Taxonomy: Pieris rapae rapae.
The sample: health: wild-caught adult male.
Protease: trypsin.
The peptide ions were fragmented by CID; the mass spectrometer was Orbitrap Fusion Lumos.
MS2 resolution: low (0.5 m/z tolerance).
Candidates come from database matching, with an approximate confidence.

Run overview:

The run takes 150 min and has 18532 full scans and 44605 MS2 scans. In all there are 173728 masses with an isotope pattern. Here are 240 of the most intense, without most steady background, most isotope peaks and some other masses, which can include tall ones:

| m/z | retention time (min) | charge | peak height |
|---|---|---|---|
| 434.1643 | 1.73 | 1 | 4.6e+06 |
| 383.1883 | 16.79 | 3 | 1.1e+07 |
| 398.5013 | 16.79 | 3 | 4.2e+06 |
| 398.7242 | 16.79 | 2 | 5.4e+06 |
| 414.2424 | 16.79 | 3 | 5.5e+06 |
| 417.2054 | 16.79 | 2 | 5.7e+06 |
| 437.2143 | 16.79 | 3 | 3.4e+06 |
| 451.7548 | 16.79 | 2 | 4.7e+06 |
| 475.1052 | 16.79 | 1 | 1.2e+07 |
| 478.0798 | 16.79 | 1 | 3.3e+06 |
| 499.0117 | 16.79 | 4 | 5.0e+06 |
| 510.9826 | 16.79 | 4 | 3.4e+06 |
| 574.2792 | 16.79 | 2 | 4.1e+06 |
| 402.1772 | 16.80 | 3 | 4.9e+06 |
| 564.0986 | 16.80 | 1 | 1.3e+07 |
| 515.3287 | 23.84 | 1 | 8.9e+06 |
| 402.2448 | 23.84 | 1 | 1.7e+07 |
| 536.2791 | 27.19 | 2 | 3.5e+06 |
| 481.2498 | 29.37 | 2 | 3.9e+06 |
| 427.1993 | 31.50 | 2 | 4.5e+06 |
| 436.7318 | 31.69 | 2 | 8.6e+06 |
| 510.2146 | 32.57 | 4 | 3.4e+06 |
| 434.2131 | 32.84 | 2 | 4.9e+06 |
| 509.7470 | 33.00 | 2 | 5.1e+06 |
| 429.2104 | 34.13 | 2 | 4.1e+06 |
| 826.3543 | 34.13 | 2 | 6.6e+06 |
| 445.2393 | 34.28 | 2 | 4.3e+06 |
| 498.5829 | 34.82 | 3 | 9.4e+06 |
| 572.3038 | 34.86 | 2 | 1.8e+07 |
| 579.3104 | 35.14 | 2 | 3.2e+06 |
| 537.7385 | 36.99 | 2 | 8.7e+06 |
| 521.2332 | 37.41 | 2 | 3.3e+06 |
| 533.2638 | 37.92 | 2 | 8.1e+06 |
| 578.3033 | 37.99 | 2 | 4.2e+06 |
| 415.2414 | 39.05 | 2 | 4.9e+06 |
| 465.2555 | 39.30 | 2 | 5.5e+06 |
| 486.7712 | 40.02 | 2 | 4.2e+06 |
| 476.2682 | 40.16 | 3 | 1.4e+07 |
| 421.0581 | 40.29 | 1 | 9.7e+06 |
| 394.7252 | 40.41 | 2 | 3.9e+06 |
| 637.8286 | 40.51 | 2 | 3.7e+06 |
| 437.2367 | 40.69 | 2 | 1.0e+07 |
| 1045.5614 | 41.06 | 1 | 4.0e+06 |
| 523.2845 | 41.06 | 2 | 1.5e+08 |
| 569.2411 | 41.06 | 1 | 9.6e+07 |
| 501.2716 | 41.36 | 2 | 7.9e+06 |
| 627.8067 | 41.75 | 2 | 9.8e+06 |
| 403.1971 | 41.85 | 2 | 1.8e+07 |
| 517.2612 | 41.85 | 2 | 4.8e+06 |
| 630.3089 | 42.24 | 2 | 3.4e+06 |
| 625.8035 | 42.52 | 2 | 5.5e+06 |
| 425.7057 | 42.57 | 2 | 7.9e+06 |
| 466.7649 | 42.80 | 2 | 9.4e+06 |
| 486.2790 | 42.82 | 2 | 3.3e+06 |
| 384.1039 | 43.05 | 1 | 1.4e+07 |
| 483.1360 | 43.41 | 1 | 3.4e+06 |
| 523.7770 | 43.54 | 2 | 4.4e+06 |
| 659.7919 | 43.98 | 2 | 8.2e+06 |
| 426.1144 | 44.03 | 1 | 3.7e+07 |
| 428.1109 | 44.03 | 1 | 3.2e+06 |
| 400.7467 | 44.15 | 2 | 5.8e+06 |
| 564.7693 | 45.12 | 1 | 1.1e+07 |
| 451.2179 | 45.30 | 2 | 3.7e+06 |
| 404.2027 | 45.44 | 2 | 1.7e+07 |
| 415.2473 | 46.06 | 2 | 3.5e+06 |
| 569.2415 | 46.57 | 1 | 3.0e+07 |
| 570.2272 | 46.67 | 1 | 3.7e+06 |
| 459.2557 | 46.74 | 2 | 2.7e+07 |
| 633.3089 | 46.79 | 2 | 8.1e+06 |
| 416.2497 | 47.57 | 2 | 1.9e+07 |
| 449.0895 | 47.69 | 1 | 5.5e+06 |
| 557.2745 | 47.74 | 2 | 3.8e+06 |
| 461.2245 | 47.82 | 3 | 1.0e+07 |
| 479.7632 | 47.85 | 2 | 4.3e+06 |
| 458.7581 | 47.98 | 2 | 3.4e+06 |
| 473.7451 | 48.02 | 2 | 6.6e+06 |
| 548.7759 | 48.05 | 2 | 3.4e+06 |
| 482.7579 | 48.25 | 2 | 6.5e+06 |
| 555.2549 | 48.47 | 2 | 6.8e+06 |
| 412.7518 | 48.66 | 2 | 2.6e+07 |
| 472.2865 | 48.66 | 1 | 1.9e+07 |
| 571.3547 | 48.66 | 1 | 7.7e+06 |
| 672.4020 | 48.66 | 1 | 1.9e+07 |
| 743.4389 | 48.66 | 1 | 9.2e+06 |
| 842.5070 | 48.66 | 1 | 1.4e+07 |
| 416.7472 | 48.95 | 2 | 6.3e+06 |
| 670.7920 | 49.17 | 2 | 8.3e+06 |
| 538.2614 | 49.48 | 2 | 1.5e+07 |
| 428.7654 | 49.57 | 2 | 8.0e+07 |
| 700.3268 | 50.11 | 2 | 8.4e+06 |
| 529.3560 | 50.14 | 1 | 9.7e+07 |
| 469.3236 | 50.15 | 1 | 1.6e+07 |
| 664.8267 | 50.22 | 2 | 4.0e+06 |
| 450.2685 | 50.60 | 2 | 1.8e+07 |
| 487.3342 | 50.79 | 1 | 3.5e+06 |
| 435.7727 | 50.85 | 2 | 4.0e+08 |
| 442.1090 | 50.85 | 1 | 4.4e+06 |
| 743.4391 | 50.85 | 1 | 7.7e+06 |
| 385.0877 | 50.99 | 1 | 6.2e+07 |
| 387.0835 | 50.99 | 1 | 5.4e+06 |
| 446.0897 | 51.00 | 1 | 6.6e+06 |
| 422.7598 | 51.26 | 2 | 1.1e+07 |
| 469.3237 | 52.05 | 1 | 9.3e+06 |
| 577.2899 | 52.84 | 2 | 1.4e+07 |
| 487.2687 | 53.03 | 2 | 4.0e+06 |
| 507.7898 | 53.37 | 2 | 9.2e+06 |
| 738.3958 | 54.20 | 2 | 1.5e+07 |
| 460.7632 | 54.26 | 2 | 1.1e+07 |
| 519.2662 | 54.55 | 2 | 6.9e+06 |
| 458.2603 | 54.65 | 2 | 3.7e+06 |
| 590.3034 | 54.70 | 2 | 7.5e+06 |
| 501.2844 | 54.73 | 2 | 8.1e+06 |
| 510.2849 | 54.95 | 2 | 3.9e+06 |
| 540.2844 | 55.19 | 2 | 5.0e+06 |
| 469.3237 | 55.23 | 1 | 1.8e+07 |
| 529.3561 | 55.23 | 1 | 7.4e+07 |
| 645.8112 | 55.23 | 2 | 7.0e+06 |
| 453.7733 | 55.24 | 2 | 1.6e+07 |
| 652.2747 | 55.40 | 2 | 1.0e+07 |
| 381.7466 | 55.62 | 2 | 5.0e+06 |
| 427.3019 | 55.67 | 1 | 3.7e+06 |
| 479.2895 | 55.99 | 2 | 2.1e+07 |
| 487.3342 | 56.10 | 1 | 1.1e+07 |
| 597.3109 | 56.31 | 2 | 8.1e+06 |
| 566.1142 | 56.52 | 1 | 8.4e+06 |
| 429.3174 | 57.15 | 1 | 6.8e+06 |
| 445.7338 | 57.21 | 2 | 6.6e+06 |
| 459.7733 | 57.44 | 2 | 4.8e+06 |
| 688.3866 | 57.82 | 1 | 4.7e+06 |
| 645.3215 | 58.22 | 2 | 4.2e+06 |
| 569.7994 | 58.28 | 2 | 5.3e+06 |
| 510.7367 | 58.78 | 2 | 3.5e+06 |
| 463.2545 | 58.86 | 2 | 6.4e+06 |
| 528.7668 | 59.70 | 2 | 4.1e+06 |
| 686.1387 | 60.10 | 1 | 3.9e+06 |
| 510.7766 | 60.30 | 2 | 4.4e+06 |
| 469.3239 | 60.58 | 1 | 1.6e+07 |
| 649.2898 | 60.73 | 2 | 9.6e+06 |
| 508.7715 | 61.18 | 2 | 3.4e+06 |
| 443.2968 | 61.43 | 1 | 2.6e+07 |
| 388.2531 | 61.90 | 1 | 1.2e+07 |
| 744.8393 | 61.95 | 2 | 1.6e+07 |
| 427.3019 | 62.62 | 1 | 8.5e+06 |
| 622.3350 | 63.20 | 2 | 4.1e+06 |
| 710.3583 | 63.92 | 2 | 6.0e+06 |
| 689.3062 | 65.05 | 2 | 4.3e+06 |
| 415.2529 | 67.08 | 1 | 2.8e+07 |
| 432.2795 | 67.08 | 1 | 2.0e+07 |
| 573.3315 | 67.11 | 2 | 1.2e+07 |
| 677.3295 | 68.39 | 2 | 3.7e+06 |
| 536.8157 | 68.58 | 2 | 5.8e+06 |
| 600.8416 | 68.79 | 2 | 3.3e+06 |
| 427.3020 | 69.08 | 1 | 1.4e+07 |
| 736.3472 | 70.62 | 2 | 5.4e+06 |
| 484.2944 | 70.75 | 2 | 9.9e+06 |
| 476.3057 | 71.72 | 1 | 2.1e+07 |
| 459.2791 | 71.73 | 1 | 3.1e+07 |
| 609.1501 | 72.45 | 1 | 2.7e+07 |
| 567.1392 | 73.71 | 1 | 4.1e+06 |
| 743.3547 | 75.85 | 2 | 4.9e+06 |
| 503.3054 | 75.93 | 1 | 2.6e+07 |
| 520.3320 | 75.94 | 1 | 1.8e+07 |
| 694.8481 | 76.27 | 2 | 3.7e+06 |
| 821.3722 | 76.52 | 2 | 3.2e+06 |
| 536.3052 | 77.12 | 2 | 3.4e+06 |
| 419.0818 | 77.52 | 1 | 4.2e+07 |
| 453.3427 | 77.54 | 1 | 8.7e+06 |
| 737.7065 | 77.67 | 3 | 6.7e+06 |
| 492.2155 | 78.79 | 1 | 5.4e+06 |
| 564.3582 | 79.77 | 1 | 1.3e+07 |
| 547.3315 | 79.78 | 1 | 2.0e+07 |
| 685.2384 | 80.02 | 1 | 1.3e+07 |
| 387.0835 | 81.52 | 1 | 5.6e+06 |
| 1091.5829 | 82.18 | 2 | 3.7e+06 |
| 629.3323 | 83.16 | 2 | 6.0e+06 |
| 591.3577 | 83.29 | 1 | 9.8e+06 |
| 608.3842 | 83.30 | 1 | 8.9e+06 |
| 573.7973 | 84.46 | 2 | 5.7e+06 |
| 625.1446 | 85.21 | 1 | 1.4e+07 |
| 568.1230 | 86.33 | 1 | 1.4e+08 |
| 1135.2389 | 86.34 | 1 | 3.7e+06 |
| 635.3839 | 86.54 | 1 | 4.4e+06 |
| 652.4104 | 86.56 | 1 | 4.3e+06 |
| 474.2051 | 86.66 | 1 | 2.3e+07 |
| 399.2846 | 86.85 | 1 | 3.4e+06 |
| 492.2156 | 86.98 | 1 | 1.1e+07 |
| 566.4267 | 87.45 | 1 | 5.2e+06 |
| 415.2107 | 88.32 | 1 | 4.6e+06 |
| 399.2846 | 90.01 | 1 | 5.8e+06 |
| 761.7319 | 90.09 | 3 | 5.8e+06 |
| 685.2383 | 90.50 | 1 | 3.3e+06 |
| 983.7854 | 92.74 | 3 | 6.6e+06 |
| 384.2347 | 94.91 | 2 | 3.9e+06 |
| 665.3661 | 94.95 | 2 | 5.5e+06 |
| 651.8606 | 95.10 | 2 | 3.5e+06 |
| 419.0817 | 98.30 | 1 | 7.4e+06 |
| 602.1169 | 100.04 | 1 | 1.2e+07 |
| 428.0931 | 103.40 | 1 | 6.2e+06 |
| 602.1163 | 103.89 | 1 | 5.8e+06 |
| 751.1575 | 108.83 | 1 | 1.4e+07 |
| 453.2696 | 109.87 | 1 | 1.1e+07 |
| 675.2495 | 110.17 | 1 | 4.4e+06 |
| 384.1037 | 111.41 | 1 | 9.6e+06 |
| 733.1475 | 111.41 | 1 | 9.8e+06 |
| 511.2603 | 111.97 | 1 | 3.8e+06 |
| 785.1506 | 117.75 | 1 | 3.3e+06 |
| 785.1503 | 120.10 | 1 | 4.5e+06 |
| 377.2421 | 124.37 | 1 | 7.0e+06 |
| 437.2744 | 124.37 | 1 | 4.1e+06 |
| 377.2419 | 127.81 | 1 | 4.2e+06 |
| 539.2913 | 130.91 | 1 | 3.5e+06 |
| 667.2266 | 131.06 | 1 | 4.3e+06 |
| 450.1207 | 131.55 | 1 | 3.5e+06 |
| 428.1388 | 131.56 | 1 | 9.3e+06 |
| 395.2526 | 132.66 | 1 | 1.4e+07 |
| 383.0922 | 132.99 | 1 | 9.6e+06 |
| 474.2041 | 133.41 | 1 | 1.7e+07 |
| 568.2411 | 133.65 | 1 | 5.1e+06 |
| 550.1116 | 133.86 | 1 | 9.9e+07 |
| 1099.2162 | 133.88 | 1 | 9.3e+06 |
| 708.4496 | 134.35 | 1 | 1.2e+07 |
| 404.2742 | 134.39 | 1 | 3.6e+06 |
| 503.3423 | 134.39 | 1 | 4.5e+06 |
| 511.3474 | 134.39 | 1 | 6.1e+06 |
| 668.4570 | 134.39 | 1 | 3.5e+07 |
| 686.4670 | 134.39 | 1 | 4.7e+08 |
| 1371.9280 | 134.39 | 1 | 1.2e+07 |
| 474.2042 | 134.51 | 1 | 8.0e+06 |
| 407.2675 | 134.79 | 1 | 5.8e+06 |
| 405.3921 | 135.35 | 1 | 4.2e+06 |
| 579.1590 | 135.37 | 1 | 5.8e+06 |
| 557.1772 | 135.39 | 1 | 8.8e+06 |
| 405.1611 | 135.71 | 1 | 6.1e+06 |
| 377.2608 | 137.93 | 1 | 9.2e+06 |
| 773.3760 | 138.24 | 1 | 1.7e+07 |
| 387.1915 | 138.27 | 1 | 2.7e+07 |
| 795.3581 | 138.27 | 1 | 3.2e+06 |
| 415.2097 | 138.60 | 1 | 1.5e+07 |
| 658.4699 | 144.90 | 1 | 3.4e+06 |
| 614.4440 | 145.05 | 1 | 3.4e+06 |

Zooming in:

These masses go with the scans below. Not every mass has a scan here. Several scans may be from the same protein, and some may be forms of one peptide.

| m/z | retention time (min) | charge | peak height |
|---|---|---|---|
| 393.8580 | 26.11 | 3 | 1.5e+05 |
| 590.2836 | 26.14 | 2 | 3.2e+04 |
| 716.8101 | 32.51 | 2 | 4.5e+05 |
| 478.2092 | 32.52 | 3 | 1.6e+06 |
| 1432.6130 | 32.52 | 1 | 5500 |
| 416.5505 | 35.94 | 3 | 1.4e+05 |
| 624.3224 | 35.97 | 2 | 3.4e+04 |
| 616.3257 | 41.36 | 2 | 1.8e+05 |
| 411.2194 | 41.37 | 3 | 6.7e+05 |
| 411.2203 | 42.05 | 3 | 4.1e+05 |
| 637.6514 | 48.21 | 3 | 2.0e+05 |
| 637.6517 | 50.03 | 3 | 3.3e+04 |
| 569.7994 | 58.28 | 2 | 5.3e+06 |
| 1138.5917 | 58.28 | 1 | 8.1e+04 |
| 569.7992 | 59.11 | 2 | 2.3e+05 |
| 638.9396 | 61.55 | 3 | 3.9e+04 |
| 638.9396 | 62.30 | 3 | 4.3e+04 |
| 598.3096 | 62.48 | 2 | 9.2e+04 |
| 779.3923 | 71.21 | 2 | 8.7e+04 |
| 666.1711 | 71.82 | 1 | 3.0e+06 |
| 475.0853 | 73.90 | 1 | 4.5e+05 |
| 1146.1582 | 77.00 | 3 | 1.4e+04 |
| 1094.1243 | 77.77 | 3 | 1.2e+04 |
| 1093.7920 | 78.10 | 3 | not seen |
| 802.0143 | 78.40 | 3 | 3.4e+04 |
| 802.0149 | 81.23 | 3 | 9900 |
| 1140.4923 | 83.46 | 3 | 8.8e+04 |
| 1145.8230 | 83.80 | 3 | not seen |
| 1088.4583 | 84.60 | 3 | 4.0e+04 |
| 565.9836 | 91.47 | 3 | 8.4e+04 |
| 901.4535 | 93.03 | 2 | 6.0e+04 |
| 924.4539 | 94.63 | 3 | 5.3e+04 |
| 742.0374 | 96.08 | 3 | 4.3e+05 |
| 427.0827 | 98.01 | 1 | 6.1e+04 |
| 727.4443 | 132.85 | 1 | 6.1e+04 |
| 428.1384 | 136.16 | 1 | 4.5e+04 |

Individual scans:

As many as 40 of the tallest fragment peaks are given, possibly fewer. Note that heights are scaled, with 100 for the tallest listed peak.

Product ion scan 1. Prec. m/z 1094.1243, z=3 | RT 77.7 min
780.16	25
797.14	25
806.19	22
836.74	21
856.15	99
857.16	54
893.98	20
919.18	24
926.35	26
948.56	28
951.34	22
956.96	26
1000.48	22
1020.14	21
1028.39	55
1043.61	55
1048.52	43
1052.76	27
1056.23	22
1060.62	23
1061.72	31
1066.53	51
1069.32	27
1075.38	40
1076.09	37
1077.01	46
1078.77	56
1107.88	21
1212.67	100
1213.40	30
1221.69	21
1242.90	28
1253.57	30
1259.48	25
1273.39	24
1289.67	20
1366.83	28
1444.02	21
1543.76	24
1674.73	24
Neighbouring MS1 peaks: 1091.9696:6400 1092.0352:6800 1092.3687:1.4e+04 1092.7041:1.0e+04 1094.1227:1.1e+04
Candidates:
#1 VEAPESAIEC[Carbamidomethyl]EEVVEDTNM[Oxidation]QFPYC[Carbamidomethyl]C[Carbamidomethyl]TR with an M+1 precursor (prob. 60%)
From: Single domain-containing protein (PMACD_LOCUS25, A0A821KSQ4, Pieris macdunnoughi), if the peptide is right
What each peak is:
797.14 b(8)
836.74 b(15)++
856.15 y(6)
857.16 y(6) isotope
893.98 b(16)++
919.18 y(14)++
926.35 b(9)
1075.38 b(19)++
1212.67 b(21)++

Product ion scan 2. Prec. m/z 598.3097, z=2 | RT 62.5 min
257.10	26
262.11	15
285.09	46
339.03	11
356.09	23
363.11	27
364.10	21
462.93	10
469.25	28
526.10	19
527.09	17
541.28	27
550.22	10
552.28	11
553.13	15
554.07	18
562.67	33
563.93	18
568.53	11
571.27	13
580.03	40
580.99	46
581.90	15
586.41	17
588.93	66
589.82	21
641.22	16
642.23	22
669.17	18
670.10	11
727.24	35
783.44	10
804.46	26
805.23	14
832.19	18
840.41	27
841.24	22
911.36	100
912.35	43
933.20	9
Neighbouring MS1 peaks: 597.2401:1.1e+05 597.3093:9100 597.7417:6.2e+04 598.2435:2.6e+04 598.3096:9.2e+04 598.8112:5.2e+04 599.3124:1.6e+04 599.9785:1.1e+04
Candidates:
#1 [Carbamidomethyl]-NLAIYTVGC[Carbamidomethyl]K (prob. 50%)
From: Single domain-containing protein (PMACD_LOCUS25, A0A821KSQ4, Pieris macdunnoughi), if the peptide is right
What each peak is:
257.10 a(2)
285.09 b(2)
339.03 b(3)-NH3
356.09 b(3)
364.10 y(3)
469.25 b(4)
588.93 precursor-H2O++
727.24 y(6)
840.41 y(7)
911.36 y(8)
912.35 y(8) isotope

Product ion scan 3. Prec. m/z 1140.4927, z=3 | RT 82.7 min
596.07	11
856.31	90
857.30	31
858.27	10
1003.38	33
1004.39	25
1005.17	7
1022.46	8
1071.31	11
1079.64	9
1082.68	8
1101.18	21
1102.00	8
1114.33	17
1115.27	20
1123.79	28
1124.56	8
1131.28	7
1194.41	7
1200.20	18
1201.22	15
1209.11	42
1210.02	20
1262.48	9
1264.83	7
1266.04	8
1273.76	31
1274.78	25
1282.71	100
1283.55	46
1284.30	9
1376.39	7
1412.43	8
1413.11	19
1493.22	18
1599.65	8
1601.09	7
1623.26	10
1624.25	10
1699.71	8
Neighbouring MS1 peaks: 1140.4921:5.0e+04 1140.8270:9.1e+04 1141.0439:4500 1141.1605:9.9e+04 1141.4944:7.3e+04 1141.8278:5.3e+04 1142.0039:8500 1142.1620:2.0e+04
Candidates:
#1 RVEAPESAIEC[Carbamidomethyl]EEVVEDTNMQFPYC[Carbamidomethyl]C[Carbamidomethyl]TR (prob. 90%)
From: Single domain-containing protein (PMACD_LOCUS25, A0A821KSQ4, Pieris macdunnoughi)
What each peak is:
596.07 y(4)
856.31 y(6)
857.30 y(6) isotope
1003.38 y(7)
1004.39 y(7) isotope
1022.46 b(18)++
1079.64 b(19)++
1082.68 b(10)
1114.33 y(8)-NH3
1131.28 y(8)
1200.20 b(21)-H2O++
1209.11 b(21)++
1262.48 y(9)
1273.76 b(22)-H2O++
1282.71 b(22)++
1376.39 y(10)
1413.11 b(24)++
1599.65 b(14)
1623.26 b(27)++ or y(27)-H2O++

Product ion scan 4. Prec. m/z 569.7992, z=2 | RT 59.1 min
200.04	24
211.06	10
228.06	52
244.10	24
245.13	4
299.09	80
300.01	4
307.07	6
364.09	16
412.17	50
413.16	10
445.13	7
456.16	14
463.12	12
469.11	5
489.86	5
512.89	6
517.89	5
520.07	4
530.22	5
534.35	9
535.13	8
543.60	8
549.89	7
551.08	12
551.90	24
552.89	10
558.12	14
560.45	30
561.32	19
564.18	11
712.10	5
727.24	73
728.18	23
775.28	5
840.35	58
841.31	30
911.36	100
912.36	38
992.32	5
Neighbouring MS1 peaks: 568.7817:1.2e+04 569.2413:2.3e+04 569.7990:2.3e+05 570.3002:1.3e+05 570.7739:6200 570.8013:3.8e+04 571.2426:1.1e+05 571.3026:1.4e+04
Candidates:
#1 NLAIYTVGC[Carbamidomethyl]K (prob. 99%)
From: Single domain-containing protein (PMACD_LOCUS25, A0A821KSQ4, Pieris macdunnoughi)
What each peak is:
200.04 a(2)
211.06 b(2)-NH3
228.06 b(2)
299.09 b(3)
307.07 y(2)
364.09 y(3)
412.17 b(4)
413.16 b(4) isotope
445.13 y(4)-H2O
456.16 y(8)++
463.12 y(4)
512.89 y(9)++
558.12 b(5)-NH3
564.18 y(5)
727.24 y(6)
728.18 y(6) isotope
775.28 b(7)
840.35 y(7)
841.31 y(7) isotope
911.36 y(8)
912.36 y(8) isotope
992.32 b(9)

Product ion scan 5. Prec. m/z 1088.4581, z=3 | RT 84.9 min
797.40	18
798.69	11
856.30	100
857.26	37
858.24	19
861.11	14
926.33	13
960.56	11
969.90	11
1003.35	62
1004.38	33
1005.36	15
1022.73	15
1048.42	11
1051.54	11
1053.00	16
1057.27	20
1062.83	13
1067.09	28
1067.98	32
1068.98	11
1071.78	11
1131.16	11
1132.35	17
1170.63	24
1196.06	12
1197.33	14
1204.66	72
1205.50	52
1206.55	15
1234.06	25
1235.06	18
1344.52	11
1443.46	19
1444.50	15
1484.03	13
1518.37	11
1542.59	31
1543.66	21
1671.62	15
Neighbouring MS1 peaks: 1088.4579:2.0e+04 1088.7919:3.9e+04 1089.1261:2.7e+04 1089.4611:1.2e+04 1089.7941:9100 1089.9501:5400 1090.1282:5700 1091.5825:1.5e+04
Compared with scan 3, the neutral mass is about 156.10 Da lighter. Recurring here: that scan's y(6) and y(7). Shifted by that mass, divided by the ion's charge: that scan's b(10) to 926.33 (b(9) here), b(14) to 1443.46 (b(13) here), b(21)++ to 1131.16 (b(20)++ here), b(22)++ to 1204.66 (b(21)++ here).
Candidates:
#1 VEAPESAIEC[Carbamidomethyl]EEVVEDTNMQFPYC[Carbamidomethyl]C[Carbamidomethyl]TR (prob. 90%)
From: Single domain-containing protein (PMACD_LOCUS25, A0A821KSQ4, Pieris macdunnoughi)
What each peak is:
797.40 b(8)
856.30 y(6)
857.26 y(6) isotope
926.33 b(9)
960.56 y(15)++
1003.35 y(7)
1004.38 y(7) isotope
1067.09 b(19)++
1131.16 b(20)++
1204.66 b(21)++
1234.06 y(19)++
1344.52 b(12)
1443.46 b(13)
1444.50 b(13) isotope
1518.37 y(25)++
1542.59 b(14)
1543.66 b(14) isotope
1671.62 b(15)

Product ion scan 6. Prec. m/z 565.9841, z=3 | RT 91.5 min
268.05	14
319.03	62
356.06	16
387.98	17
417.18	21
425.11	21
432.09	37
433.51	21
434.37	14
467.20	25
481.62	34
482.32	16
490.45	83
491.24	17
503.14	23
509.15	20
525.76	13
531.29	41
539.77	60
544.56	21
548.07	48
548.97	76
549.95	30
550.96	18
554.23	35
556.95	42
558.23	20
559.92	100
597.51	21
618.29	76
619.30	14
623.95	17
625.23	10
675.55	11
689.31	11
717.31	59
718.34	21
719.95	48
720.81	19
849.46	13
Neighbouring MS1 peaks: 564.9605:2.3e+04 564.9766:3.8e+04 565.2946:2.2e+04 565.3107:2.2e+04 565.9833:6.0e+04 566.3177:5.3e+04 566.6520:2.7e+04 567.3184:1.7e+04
Candidates:
#1 QEKPALQALVDAIGSR (prob. 99%)
From: Single domain-containing protein (PMACD_LOCUS25, A0A821KSQ4, Pieris macdunnoughi)
What each peak is:
319.03 y(3)
432.09 y(4)
433.51 b(8)++
490.45 b(9)++
503.14 y(5)
539.77 b(10)++
554.23 b(5)
559.92 precursor-H2O+++
597.51 b(11)++
618.29 y(6)
619.30 y(6) isotope
623.95 b(12)-H2O++
689.31 b(13)++
717.31 y(7)
718.34 y(7) isotope
719.95 y(14)++

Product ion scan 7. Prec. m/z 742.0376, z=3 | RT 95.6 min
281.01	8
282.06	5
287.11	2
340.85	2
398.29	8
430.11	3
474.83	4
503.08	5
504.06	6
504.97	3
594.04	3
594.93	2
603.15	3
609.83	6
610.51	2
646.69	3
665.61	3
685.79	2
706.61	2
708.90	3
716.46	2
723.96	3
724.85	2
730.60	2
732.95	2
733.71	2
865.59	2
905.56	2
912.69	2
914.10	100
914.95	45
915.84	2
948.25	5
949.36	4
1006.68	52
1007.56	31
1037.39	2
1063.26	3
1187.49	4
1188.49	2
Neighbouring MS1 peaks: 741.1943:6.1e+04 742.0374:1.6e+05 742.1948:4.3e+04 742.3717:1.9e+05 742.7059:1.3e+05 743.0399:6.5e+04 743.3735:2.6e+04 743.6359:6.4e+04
Candidates:
#1 VLGQPWENLPAAPWSHMYK (prob. 90%)
From: Single domain-containing protein (PMACD_LOCUS25, A0A821KSQ4, Pieris macdunnoughi)
What each peak is:
398.29 b(4)
474.83 y(7)++
865.59 y(14)++
914.10 y(15)++
948.25 y(7)
1006.68 y(17)++
1037.39 b(9)
1063.26 y(18)++
1187.49 y(10)
1188.49 y(10) isotope

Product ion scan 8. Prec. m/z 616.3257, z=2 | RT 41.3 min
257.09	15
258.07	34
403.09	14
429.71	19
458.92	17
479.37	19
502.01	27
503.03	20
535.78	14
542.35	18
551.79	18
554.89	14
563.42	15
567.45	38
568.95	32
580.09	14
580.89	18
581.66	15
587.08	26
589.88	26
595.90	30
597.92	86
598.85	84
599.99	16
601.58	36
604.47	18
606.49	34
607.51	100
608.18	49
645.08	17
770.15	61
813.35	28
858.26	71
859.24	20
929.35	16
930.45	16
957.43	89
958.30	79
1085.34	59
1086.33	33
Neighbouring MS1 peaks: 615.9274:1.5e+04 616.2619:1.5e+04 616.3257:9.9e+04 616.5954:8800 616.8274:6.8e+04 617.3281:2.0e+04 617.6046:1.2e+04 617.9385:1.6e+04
Candidates:
#1 MRDIENVVQK (prob. 95%)
From: Single domain-containing protein (PMACD_LOCUS25, A0A821KSQ4, Pieris macdunnoughi)
What each peak is:
257.09 y(2)-H2O
403.09 b(3)
429.71 b(7)++
479.37 b(8)++
587.08 y(5)
607.51 precursor-H2O++
608.18 precursor-NH3++
645.08 b(5)
858.26 b(7)
859.24 b(7) isotope
929.35 a(8)
957.43 b(8)
1085.34 b(9)
1086.33 b(9) isotope

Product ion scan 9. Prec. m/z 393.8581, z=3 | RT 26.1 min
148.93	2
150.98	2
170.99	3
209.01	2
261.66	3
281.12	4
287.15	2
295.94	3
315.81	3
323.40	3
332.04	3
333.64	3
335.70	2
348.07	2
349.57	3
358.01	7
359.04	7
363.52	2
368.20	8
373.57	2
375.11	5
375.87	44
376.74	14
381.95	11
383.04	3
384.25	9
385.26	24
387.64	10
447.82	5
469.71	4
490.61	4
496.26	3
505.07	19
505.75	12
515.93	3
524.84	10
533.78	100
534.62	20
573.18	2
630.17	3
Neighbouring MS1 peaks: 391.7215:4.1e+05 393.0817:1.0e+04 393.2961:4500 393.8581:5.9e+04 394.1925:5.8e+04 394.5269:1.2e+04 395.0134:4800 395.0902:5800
Candidates:
#1 IGDTYGSTTHK (prob. 85%)
From: Ciliary microtubule inner protein 2A-C-like domain-containing protein (PMACD_LOCUS5777, A0A821RBY9, Pieris macdunnoughi)
What each peak is:
315.81 y(6)++
368.20 y(3)-NH3
385.26 y(3)
447.82 y(8)++
505.07 y(9)++
524.84 y(10)-H2O++
533.78 y(10)++

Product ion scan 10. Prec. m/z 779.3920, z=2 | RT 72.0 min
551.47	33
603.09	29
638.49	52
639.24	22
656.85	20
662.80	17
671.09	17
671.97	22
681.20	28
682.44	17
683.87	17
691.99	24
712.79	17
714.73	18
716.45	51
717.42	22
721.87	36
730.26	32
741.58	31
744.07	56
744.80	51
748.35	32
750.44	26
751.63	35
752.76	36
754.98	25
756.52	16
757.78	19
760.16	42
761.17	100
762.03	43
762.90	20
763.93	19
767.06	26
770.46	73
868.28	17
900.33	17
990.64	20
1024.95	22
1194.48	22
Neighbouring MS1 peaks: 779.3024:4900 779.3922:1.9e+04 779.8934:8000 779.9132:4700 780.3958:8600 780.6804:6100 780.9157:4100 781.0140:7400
Candidates:
#1 YTVAATEALSEFQK (prob. 90%)
From: Ciliary microtubule inner protein 2A-C-like domain-containing protein (PMACD_LOCUS5777, A0A821RBY9, Pieris macdunnoughi)
What each peak is:
551.47 y(4)
638.49 y(5)
751.63 y(6)
770.46 precursor-H2O++

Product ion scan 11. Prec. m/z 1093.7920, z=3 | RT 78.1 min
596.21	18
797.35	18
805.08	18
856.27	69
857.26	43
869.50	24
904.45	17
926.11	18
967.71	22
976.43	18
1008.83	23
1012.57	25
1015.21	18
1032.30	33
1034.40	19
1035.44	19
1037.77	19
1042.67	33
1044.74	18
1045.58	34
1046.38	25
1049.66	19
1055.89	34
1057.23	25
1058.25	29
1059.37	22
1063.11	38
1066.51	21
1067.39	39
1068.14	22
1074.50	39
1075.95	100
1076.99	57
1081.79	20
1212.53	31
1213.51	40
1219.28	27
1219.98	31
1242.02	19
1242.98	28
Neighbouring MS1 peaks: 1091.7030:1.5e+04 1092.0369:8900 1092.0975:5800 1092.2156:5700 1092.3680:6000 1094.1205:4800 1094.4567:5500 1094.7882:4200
Compared with scan 5, the neutral mass is about 16.00 Da heavier. The peaks in common include scan 5's b(8) and y(6). Shifted by that mass, divided by the ion's charge: scan 5's b(21)++ to 1212.53, y(19)++ to 1242.02.
Candidates:
#1 VEAPESAIEC[Carbamidomethyl]EEVVEDTNM[Oxidation]QFPYC[Carbamidomethyl]C[Carbamidomethyl]TR (prob. 60%)
From: Single domain-containing protein (PMACD_LOCUS25, A0A821KSQ4, Pieris macdunnoughi), if the peptide is right
What each peak is:
596.21 y(4)
797.35 b(8)
805.08 y(12)++
856.27 y(6)
857.26 y(6) isotope
869.50 y(13)++
1212.53 b(21)++
1242.02 y(19)++

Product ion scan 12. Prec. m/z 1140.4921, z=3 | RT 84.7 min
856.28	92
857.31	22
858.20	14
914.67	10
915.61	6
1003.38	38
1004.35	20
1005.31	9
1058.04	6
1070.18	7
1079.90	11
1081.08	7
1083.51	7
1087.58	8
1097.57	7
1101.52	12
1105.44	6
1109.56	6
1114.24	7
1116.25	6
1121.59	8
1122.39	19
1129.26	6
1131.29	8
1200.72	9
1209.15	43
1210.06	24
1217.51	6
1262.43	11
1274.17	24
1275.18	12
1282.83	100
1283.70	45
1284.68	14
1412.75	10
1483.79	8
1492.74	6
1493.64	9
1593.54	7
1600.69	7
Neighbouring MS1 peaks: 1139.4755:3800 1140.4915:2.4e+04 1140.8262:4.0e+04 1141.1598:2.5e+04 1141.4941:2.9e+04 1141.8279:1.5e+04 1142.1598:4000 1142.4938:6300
The same precursor as scan 3, but 2 min later. The peaks in common include scan 3's b(19)++, b(21)++, b(22)++, b(24)++, y(6), y(7), y(8) and y(9).
Candidates:
#1 RVEAPESAIEC[Carbamidomethyl]EEVVEDTNMQFPYC[Carbamidomethyl]C[Carbamidomethyl]TR (prob. 90%)
From: Single domain-containing protein (PMACD_LOCUS25, A0A821KSQ4, Pieris macdunnoughi)
What each peak is:
856.28 y(6)
857.31 y(6) isotope
914.67 b(16)++
1003.38 y(7)
1004.35 y(7) isotope
1079.90 b(19)++
1131.29 y(8)
1209.15 b(21)++
1262.43 y(9)
1282.83 b(22)++
1412.75 b(24)++
1492.74 b(25)++

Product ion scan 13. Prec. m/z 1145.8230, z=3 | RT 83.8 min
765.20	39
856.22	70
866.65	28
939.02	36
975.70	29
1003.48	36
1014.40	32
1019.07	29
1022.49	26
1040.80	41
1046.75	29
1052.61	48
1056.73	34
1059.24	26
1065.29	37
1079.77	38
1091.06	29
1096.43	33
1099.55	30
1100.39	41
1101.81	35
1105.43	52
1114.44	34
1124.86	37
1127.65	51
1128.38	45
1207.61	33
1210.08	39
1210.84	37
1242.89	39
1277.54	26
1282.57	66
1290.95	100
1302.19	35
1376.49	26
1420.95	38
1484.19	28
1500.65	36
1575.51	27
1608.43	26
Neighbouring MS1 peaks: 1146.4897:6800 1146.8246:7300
Against scan 3, the neutral mass is about 15.99 Da heavier. The peaks in common include scan 3's b(18)++, b(19)++, y(6) and y(7). Moved by the same mass, divided by the ion's charge: scan 3's b(22)++ to 1290.95, b(24)++ to 1420.95.
Candidates:
#1 RVEAPESAIEC[Carbamidomethyl]EEVVEDTNM[Oxidation]QFPYC[Carbamidomethyl]C[Carbamidomethyl]TR (prob. 90%)
From: Single domain-containing protein (PMACD_LOCUS25, A0A821KSQ4, Pieris macdunnoughi)
What each peak is:
856.22 y(6)
1003.48 y(7)
1022.49 b(18)++
1079.77 b(19)++
1290.95 b(22)++
1420.95 b(24)++
1500.65 b(13) or b(25)++
1608.43 y(12)

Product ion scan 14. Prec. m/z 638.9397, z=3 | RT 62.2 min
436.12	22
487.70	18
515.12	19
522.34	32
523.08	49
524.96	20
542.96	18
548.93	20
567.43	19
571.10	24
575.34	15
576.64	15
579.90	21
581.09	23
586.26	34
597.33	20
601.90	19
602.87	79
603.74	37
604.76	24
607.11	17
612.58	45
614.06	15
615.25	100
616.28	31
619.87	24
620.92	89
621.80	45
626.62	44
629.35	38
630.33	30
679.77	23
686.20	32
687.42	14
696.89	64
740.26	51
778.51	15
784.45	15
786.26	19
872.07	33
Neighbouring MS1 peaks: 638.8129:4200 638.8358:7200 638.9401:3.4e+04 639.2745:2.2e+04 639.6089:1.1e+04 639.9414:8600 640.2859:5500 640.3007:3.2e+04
Candidates:
#1 HEVYQEWADAYSC[Carbamidomethyl]TR (prob. 99%)
From: Single domain-containing protein (PMACD_LOCUS25, A0A821KSQ4, Pieris macdunnoughi)
What each peak is:
436.12 y(3)
522.34 b(8)++
523.08 y(4)
579.90 b(9)++
615.25 b(10)++
686.20 y(5)
696.89 b(11)++
740.26 b(12)++
786.26 b(6)
872.07 y(7)

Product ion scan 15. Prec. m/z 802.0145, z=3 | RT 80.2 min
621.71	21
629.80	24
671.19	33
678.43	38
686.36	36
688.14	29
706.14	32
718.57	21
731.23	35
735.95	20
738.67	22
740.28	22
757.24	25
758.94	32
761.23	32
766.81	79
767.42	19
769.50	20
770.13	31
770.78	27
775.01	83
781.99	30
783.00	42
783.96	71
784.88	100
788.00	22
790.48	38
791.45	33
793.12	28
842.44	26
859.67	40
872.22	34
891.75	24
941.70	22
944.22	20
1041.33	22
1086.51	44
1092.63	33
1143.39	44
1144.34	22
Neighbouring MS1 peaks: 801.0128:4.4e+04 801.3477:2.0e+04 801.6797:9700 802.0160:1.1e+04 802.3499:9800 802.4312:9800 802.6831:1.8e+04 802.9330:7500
Against scan 14, the neutral mass is about 489.22 Da heavier. Shared peaks include that scan's y(5) and y(7). Moved by the same mass, divided by the ion's charge: that scan's b(8)++ to 766.81 (b(12)++ here), b(11)++ to 941.70 (b(15)++ here).
Candidates:
#1 TMEKHEVYQEWADAYSC[Carbamidomethyl]TR (prob. 90%)
From: Single domain-containing protein (PMACD_LOCUS25, A0A821KSQ4, Pieris macdunnoughi)
What each peak is:
686.36 y(5)
731.23 b(11)++
740.28 y(6)-NH3
757.24 y(6)
766.81 b(12)++
872.22 y(7)
941.70 b(15)++
1086.51 y(17)++

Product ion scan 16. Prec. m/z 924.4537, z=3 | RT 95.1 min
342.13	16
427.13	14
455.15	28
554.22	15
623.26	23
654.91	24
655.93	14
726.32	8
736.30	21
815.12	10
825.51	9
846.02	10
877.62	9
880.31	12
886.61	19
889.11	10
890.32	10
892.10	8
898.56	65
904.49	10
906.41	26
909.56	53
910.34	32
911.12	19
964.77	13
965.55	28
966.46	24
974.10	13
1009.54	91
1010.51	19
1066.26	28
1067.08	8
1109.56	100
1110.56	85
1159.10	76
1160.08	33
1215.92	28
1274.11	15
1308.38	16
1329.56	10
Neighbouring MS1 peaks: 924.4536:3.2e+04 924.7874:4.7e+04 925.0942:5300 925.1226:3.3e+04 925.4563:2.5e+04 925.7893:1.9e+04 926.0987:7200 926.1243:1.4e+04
Candidates:
#1 [Acetyl]-ALDLVSIAQPHYIPGYTGHC[Carbamidomethyl]PEYK (prob. 90%)
From: Ciliary microtubule inner protein 2A-C-like domain-containing protein (PMACD_LOCUS5777, A0A821RBY9, Pieris macdunnoughi)
What each peak is:
342.13 b(3)
427.13 a(4)
455.15 b(4)
554.22 b(5)
623.26 b(6)-H2O
654.91 y(11)++
726.32 a(7)
736.30 b(7)-H2O
825.51 b(8)
890.32 y(7)
909.56 y(15)++
974.10 y(16)++
1009.54 y(17)++
1066.26 y(18)++
1109.56 y(19)++
1159.10 y(20)++
1215.92 y(21)++
1308.38 y(11)
1329.56 y(23)++

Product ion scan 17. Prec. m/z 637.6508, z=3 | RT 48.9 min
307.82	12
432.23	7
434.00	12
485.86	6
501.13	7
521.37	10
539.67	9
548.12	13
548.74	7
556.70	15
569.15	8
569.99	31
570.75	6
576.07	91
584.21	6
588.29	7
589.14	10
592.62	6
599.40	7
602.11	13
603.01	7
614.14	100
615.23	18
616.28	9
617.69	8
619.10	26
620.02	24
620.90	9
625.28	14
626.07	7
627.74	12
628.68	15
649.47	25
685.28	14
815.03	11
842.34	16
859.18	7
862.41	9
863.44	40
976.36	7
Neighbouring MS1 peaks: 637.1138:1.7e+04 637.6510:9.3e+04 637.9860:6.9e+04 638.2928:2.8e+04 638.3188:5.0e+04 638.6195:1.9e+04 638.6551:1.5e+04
Candidates:
#1 ANPPKEPPTYMAPVENR (prob. 90%)
From: Single domain-containing protein (PMACD_LOCUS25, A0A821KSQ4, Pieris macdunnoughi)
What each peak is:
307.82 y(5)++
548.12 b(10)++
576.07 y(15)+++
589.14 y(10)++
649.47 b(12)++
685.28 y(6)
815.03 y(14)++
863.44 y(15)++

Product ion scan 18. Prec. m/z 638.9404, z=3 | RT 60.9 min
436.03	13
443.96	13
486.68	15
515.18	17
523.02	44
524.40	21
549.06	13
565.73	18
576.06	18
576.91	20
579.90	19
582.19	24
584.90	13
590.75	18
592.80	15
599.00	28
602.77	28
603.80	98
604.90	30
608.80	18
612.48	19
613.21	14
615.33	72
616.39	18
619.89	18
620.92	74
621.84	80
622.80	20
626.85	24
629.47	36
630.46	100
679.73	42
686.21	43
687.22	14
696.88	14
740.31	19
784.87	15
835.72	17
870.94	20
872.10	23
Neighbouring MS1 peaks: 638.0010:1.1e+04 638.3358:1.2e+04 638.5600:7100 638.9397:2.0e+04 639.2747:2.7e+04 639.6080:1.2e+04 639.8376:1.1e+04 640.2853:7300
Same precursor as scan 14. The peaks in common include that scan's b(9)++, b(10)++, b(11)++, b(12)++, y(3), y(4), y(5) and y(7).
Candidates:
#1 HEVYQEWADAYSC[Carbamidomethyl]TR (prob. 99%)
From: Single domain-containing protein (PMACD_LOCUS25, A0A821KSQ4, Pieris macdunnoughi)
What each peak is:
436.03 y(3)
486.68 b(7)++
523.02 y(4)
579.90 b(9)++
615.33 b(10)++
629.47 y(10)++
686.21 y(5)
687.22 y(5) isotope
696.88 b(11)++
740.31 b(12)++
870.94 b(14)++
872.10 y(7)

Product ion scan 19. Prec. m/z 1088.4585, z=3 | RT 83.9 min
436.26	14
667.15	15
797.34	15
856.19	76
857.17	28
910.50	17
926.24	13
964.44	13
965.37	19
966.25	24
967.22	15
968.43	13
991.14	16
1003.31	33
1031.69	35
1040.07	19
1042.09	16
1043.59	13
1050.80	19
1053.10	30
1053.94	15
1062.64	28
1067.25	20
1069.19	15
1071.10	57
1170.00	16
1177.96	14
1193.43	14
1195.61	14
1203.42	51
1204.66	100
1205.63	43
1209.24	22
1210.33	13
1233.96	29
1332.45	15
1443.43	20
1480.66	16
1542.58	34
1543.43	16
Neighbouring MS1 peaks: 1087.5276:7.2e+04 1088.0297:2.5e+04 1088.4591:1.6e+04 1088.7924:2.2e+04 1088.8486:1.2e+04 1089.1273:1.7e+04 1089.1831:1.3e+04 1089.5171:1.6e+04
Same precursor as scan 5. The peaks in common include scan 5's b(9), b(13), b(14), b(19)++, b(21)++, y(6), y(7) and y(19)++.
Candidates:
#1 VEAPESAIEC[Carbamidomethyl]EEVVEDTNMQFPYC[Carbamidomethyl]C[Carbamidomethyl]TR (prob. 90%)
From: Single domain-containing protein (PMACD_LOCUS25, A0A821KSQ4, Pieris macdunnoughi)
What each peak is:
436.26 y(3)
797.34 b(8)
856.19 y(6)
857.17 y(6) isotope
926.24 b(9)
1003.31 y(7)
1067.25 b(19)++
1195.61 b(21)-H2O++
1204.66 b(21)++
1233.96 y(19)++
1443.43 b(13)
1542.58 b(14)
1543.43 b(14) isotope

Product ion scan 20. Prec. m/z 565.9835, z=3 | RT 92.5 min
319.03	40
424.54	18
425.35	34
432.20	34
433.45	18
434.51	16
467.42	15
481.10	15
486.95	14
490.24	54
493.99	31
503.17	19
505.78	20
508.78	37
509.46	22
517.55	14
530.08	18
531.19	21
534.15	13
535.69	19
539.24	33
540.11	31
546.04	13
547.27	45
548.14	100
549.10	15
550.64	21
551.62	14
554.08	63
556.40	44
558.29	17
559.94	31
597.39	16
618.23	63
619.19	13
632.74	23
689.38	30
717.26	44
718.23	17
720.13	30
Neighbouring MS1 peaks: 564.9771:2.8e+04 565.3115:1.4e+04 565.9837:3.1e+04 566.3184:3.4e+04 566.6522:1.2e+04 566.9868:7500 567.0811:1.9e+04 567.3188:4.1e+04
The same precursor as scan 6. Shared peaks include that scan's b(11)++, b(13)++, y(3), y(4), y(5), y(6), y(7) and y(14)++.
Candidates:
#1 QEKPALQALVDAIGSR (prob. 99%)
From: Single domain-containing protein (PMACD_LOCUS25, A0A821KSQ4, Pieris macdunnoughi)
What each peak is:
319.03 y(3)
432.20 y(4)
490.24 b(9)++
503.17 y(5)
559.94 precursor-H2O+++
597.39 b(11)++
618.23 y(6)
619.19 y(6) isotope
632.74 b(12)++
689.38 b(13)++
717.26 y(7)
718.23 y(7) isotope
720.13 y(14)++

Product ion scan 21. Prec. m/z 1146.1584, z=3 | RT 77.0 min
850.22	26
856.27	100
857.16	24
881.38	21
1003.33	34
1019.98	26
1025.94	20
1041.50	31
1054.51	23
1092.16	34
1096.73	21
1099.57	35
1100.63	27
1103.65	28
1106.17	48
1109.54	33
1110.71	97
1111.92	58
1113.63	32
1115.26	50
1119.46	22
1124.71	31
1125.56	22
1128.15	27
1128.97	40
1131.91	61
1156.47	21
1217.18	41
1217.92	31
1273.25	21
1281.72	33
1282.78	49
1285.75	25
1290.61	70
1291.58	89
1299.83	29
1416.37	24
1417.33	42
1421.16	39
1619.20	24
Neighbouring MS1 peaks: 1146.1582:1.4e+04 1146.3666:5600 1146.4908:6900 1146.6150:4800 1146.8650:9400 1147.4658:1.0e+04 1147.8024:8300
Candidates:
#1 RVEAPESAIEC[Carbamidomethyl]EEVVEDTNM[Oxidation]QFPYC[Carbamidomethyl]C[Carbamidomethyl]TR with an M+1 precursor (prob. 60%)
From: Single domain-containing protein (PMACD_LOCUS25, A0A821KSQ4, Pieris macdunnoughi), if the peptide is right
What each peak is:
850.22 b(15)++
856.27 y(6)
857.16 y(6) isotope
1003.33 y(7)
1054.51 a(10)
1217.18 b(21)++
1290.61 b(22)++

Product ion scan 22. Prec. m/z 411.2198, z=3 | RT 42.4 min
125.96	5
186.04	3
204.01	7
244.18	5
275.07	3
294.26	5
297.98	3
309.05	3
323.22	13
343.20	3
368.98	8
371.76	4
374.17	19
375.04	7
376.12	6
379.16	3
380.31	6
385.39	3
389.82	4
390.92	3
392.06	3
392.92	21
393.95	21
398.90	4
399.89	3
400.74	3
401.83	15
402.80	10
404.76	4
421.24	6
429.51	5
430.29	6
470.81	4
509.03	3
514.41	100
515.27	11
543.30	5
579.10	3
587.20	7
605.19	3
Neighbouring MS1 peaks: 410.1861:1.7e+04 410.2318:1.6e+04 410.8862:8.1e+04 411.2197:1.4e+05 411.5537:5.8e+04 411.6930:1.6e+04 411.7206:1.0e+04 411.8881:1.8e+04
Candidates:
#1 MRDIENVVQK (prob. 99%)
From: Single domain-containing protein (PMACD_LOCUS25, A0A821KSQ4, Pieris macdunnoughi)
What each peak is:
275.07 y(2)
294.26 y(5)++
323.22 b(5)++
374.17 y(3)
587.20 y(5)

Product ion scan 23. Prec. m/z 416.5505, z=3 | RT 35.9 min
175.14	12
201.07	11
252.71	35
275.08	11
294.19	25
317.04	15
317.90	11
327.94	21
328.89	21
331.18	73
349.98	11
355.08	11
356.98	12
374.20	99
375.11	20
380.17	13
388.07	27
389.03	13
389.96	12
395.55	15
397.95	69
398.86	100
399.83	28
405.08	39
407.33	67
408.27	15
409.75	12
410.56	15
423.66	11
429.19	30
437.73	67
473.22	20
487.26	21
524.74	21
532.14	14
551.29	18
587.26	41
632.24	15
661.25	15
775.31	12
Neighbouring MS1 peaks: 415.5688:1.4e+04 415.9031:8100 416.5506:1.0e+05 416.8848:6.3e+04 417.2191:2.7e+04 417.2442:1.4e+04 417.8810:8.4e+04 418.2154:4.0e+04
Compared with scan 22, this peptide measures about 15.99 Da heavier. Shared peaks include scan 22's y(2), y(3), y(5) and y(5)++. Shifted by that mass, divided by the ion's charge: that scan's b(5)++ to 331.18.
Candidates:
#1 M[Oxidation]RDIENVVQK (prob. 99%)
From: Single domain-containing protein (PMACD_LOCUS25, A0A821KSQ4, Pieris macdunnoughi)
What each peak is:
275.08 y(2)
294.19 y(5)++
331.18 b(5)++
374.20 y(3)
375.11 y(3) isotope
388.07 b(6)++
410.56 precursor-H2O+++
437.73 b(7)++
473.22 y(4)
487.26 b(8)++
532.14 b(4)
551.29 b(9)++ or y(9)++
587.26 y(5)
661.25 b(5)
775.31 b(6)

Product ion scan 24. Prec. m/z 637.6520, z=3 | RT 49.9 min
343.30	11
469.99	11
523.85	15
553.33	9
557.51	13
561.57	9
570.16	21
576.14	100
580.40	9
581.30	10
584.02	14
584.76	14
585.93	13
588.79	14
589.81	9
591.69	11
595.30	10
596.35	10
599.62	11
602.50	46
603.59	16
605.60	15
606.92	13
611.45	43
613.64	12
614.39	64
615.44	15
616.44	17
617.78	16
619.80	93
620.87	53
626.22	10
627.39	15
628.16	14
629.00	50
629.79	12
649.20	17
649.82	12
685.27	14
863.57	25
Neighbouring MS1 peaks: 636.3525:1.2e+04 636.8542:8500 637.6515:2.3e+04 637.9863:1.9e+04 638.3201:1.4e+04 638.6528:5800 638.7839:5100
Same precursor as scan 17. Shared peaks include that scan's y(6), y(15)++ and y(15)+++.
Candidates:
#1 ANPPKEPPTYMAPVENR (prob. 90%)
From: Single domain-containing protein (PMACD_LOCUS25, A0A821KSQ4, Pieris macdunnoughi)
What each peak is:
343.30 y(6)++
576.14 y(15)+++
614.39 y(5)
615.44 y(5) isotope
685.27 y(6)
863.57 y(15)++

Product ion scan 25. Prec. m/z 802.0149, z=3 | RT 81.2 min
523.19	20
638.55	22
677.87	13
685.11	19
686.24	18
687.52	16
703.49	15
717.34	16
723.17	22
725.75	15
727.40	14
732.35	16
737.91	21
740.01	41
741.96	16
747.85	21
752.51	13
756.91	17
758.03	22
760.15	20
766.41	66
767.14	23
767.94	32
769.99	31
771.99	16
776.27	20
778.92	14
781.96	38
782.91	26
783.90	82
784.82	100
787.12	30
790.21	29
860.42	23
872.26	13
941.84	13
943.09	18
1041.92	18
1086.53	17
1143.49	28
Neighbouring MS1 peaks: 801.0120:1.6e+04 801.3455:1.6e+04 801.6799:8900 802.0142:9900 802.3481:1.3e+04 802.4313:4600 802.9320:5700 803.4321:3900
Same precursor as scan 15. Recurring here: scan 15's b(12)++, b(15)++, y(7) and y(17)++.
Candidates:
#1 TMEKHEVYQEWADAYSC[Carbamidomethyl]TR (prob. 90%)
From: Single domain-containing protein (PMACD_LOCUS25, A0A821KSQ4, Pieris macdunnoughi)
What each peak is:
523.19 y(4)
638.55 b(10)++
758.03 b(12)-H2O++
767.14 b(12)++
872.26 y(7)
941.84 b(15)++
1086.53 y(17)++

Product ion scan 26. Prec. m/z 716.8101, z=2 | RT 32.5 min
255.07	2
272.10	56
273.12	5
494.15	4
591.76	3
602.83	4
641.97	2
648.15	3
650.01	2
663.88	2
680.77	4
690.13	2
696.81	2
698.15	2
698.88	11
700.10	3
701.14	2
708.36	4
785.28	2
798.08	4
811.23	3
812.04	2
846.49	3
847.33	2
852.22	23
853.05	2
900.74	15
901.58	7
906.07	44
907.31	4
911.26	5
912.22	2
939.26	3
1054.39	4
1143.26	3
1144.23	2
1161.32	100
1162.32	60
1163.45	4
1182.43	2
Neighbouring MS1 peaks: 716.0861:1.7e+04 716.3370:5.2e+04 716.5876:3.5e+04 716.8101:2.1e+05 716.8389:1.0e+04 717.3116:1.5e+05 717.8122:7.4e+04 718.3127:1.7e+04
Candidates:
#1 SYKDQYC[Carbamidomethyl]TDPR (prob. 99%)
From: Single domain-containing protein (PMACD_LOCUS25, A0A821KSQ4, Pieris macdunnoughi)
What each peak is:
255.07 y(2)-NH3
272.10 y(2)
494.15 b(4)
591.76 y(9)++
648.15 y(5)
785.28 b(6)
811.23 y(6)
812.04 y(6) isotope
939.26 y(7)
1054.39 y(8)
1143.26 b(9)-H2O
1161.32 b(9)
1162.32 b(9) isotope
1182.43 y(9)

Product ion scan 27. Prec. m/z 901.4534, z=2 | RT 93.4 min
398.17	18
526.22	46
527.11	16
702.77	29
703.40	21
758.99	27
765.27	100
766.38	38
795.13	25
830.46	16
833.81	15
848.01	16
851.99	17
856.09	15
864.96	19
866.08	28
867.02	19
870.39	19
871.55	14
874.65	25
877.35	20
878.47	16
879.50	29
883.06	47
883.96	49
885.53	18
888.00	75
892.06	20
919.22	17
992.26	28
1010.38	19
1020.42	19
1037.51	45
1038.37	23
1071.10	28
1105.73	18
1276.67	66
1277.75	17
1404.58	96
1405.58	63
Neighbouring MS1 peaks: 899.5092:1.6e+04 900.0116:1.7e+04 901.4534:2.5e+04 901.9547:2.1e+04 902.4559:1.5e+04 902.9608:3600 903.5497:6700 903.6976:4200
Relative to scan 7, the neutral mass is about 422.20 Da lighter. The peaks in common include scan 7's b(4) and b(9). Moved by the same mass, divided by the ion's charge: scan 7's y(7) to 526.22 (y(4) here), y(10) to 765.27 (y(7) here), y(15)++ to 702.77 (y(12)++ here), y(18)++ to 851.99 (y(15)++ here).
Candidates:
#1 VLGQPWENLPAAPWSH (prob. 99%)
From: Single domain-containing protein (PMACD_LOCUS25, A0A821KSQ4, Pieris macdunnoughi)
What each peak is:
398.17 b(4)
526.22 y(4)
527.11 y(4) isotope
702.77 y(12)++
765.27 y(7)
766.38 y(7) isotope
851.99 y(15)++
1020.42 b(9)-NH3
1037.51 b(9)
1038.37 b(9) isotope
1276.67 b(12)
1277.75 b(12) isotope
1404.58 y(12)
1405.58 y(12) isotope

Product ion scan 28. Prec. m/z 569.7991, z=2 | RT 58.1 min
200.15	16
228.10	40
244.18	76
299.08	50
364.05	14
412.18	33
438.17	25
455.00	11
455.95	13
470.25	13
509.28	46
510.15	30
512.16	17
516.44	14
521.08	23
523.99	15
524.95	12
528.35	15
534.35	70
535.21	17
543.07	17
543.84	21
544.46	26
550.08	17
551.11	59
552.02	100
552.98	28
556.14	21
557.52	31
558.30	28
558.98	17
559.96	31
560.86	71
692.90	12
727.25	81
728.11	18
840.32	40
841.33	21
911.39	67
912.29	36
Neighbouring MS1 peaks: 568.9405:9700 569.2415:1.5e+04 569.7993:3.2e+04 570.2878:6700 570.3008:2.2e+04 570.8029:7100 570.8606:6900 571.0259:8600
The same precursor as scan 4. Recurring here: that scan's b(2), b(3), b(4), y(3), y(6), y(7) and y(8).
Candidates:
#1 NLAIYTVGC[Carbamidomethyl]K (prob. 90%)
From: Single domain-containing protein (PMACD_LOCUS25, A0A821KSQ4, Pieris macdunnoughi)
What each peak is:
200.15 a(2)
228.10 b(2)
299.08 b(3)
364.05 y(3)
412.18 b(4)
560.86 precursor-H2O++
727.25 y(6)
728.11 y(6) isotope
840.32 y(7)
841.33 y(7) isotope
911.39 y(8)
912.29 y(8) isotope

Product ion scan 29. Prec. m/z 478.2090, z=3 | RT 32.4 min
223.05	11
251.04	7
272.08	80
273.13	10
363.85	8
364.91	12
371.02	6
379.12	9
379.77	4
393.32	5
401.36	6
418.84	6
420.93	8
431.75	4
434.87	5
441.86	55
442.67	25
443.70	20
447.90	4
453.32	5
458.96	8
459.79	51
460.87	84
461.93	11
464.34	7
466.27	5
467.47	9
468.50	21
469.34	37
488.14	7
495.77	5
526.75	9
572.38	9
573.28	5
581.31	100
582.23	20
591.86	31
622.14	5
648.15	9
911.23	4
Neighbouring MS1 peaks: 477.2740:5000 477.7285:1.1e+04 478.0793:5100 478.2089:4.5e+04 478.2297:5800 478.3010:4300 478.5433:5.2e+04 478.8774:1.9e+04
The same neutral mass as scan 26, in a different charge state and at about the same time. The peaks in common include scan 26's y(2), y(5) and y(9)++.
Candidates:
#1 SYKDQYC[Carbamidomethyl]TDPR (prob. 99%)
From: Single domain-containing protein (PMACD_LOCUS25, A0A821KSQ4, Pieris macdunnoughi)
What each peak is:
223.05 a(2)
251.04 b(2)
272.08 y(2)
379.12 b(3)
393.32 b(6)++
488.14 y(4)
572.38 b(9)-H2O++
581.31 b(9)++
591.86 y(9)++
622.14 b(5)
648.15 y(5)

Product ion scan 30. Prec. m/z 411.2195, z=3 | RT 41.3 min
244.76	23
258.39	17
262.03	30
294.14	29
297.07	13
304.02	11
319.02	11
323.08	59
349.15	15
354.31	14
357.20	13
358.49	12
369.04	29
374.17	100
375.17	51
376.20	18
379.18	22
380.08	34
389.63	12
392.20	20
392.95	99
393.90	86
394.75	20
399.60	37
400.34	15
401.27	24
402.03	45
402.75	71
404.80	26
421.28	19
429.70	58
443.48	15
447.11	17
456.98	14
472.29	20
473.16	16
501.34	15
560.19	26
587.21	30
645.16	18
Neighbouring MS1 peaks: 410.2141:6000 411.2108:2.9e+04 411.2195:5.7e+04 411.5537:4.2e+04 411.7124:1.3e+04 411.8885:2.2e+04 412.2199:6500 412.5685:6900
The same neutral mass as scan 8, in a different charge state and at about the same time. Recurring here: scan 8's b(5), b(7)++ and y(5).
Candidates:
#1 MRDIENVVQK (prob. 95%)
From: Single domain-containing protein (PMACD_LOCUS25, A0A821KSQ4, Pieris macdunnoughi)
What each peak is:
294.14 y(5)++
323.08 b(5)++
358.49 y(6)++
374.17 y(3)
380.08 b(6)++
429.70 b(7)++
587.21 y(5)
645.16 b(5)

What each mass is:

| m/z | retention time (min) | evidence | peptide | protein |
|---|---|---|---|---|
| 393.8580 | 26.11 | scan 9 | IGDTYGSTTHK | Ciliary microtubule inner protein 2A-C-like domain-containing protein (A0A821RBY9) |
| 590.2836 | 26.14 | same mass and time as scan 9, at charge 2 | IGDTYGSTTHK | Ciliary microtubule inner protein 2A-C-like domain-containing protein (A0A821RBY9) |
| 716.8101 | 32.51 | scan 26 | SYKDQYC[Carbamidomethyl]TDPR | Single domain-containing protein (A0A821KSQ4) |
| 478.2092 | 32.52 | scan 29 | SYKDQYC[Carbamidomethyl]TDPR | Single domain-containing protein (A0A821KSQ4) |
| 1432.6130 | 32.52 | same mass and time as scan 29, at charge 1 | SYKDQYC[Carbamidomethyl]TDPR | Single domain-containing protein (A0A821KSQ4) |
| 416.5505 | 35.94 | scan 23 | M[Oxidation]RDIENVVQK | Single domain-containing protein (A0A821KSQ4) |
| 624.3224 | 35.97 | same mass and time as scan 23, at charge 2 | M[Oxidation]RDIENVVQK | Single domain-containing protein (A0A821KSQ4) |
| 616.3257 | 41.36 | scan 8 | MRDIENVVQK | Single domain-containing protein (A0A821KSQ4) |
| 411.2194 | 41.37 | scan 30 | MRDIENVVQK | Single domain-containing protein (A0A821KSQ4) |
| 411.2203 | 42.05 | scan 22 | MRDIENVVQK | Single domain-containing protein (A0A821KSQ4) |
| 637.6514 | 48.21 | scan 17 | ANPPKEPPTYMAPVENR | Single domain-containing protein (A0A821KSQ4) |
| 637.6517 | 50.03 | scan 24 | ANPPKEPPTYMAPVENR | Single domain-containing protein (A0A821KSQ4) |
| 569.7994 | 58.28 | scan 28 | NLAIYTVGC[Carbamidomethyl]K | Single domain-containing protein (A0A821KSQ4) |
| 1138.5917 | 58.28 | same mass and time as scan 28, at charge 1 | NLAIYTVGC[Carbamidomethyl]K | Single domain-containing protein (A0A821KSQ4) |
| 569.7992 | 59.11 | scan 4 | NLAIYTVGC[Carbamidomethyl]K | Single domain-containing protein (A0A821KSQ4) |
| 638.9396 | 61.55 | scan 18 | HEVYQEWADAYSC[Carbamidomethyl]TR | Single domain-containing protein (A0A821KSQ4) |
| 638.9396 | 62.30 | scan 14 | HEVYQEWADAYSC[Carbamidomethyl]TR | Single domain-containing protein (A0A821KSQ4) |
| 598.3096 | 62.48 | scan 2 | [Carbamidomethyl]-NLAIYTVGC[Carbamidomethyl]K (only a guess) | Single domain-containing protein (A0A821KSQ4), if the peptide is right |
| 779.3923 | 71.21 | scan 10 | YTVAATEALSEFQK | Ciliary microtubule inner protein 2A-C-like domain-containing protein (A0A821RBY9) |
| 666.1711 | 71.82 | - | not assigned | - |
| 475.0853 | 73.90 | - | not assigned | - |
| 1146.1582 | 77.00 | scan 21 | RVEAPESAIEC[Carbamidomethyl]EEVVEDTNM[Oxidation]QFPYC[Carbamidomethyl]C[Carbamidomethyl]TR with an M+1 precursor (uncertain) | Single domain-containing protein (A0A821KSQ4), if the peptide is right |
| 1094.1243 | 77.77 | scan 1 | VEAPESAIEC[Carbamidomethyl]EEVVEDTNM[Oxidation]QFPYC[Carbamidomethyl]C[Carbamidomethyl]TR with an M+1 precursor (uncertain) | Single domain-containing protein (A0A821KSQ4), if the peptide is right |
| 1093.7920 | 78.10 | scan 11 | VEAPESAIEC[Carbamidomethyl]EEVVEDTNM[Oxidation]QFPYC[Carbamidomethyl]C[Carbamidomethyl]TR (uncertain) | Single domain-containing protein (A0A821KSQ4), if the peptide is right |
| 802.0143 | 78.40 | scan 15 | TMEKHEVYQEWADAYSC[Carbamidomethyl]TR | Single domain-containing protein (A0A821KSQ4) |
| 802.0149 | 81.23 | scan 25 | TMEKHEVYQEWADAYSC[Carbamidomethyl]TR | Single domain-containing protein (A0A821KSQ4) |
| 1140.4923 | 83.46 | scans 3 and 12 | RVEAPESAIEC[Carbamidomethyl]EEVVEDTNMQFPYC[Carbamidomethyl]C[Carbamidomethyl]TR | Single domain-containing protein (A0A821KSQ4) |
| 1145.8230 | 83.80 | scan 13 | RVEAPESAIEC[Carbamidomethyl]EEVVEDTNM[Oxidation]QFPYC[Carbamidomethyl]C[Carbamidomethyl]TR | Single domain-containing protein (A0A821KSQ4) |
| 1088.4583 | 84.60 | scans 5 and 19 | VEAPESAIEC[Carbamidomethyl]EEVVEDTNMQFPYC[Carbamidomethyl]C[Carbamidomethyl]TR | Single domain-containing protein (A0A821KSQ4) |
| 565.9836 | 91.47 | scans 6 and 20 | QEKPALQALVDAIGSR | Single domain-containing protein (A0A821KSQ4) |
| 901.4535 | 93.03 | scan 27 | VLGQPWENLPAAPWSH | Single domain-containing protein (A0A821KSQ4) |
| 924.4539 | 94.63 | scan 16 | [Acetyl]-ALDLVSIAQPHYIPGYTGHC[Carbamidomethyl]PEYK | Ciliary microtubule inner protein 2A-C-like domain-containing protein (A0A821RBY9) |
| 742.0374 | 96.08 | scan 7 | VLGQPWENLPAAPWSHMYK | Single domain-containing protein (A0A821KSQ4) |
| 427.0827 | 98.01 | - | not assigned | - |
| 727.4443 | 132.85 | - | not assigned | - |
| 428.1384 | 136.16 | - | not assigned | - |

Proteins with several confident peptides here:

- Scans 3, 4, 5, 6, 7, 8, 12, 13, 14, 15, 17, 18, 19, 20, 22, 23, 24, 25, 26, 27, 28, 29 and 30: 11 peptides of Single domain-containing protein (PMACD_LOCUS25, A0A821KSQ4, Pieris macdunnoughi). These scans cover residues 19-48, 57-94, 109-127, 285-310 and 398-414 of its 470 residues. Scans 1, 2, 11 and 21 may belong here too.
- Scans 9, 10 and 16: 3 peptides of Ciliary microtubule inner protein 2A-C-like domain-containing protein (PMACD_LOCUS5777, A0A821RBY9, Pieris macdunnoughi). These scans cover residues 2-25, 28-38 and 108-121 of its 280 residues.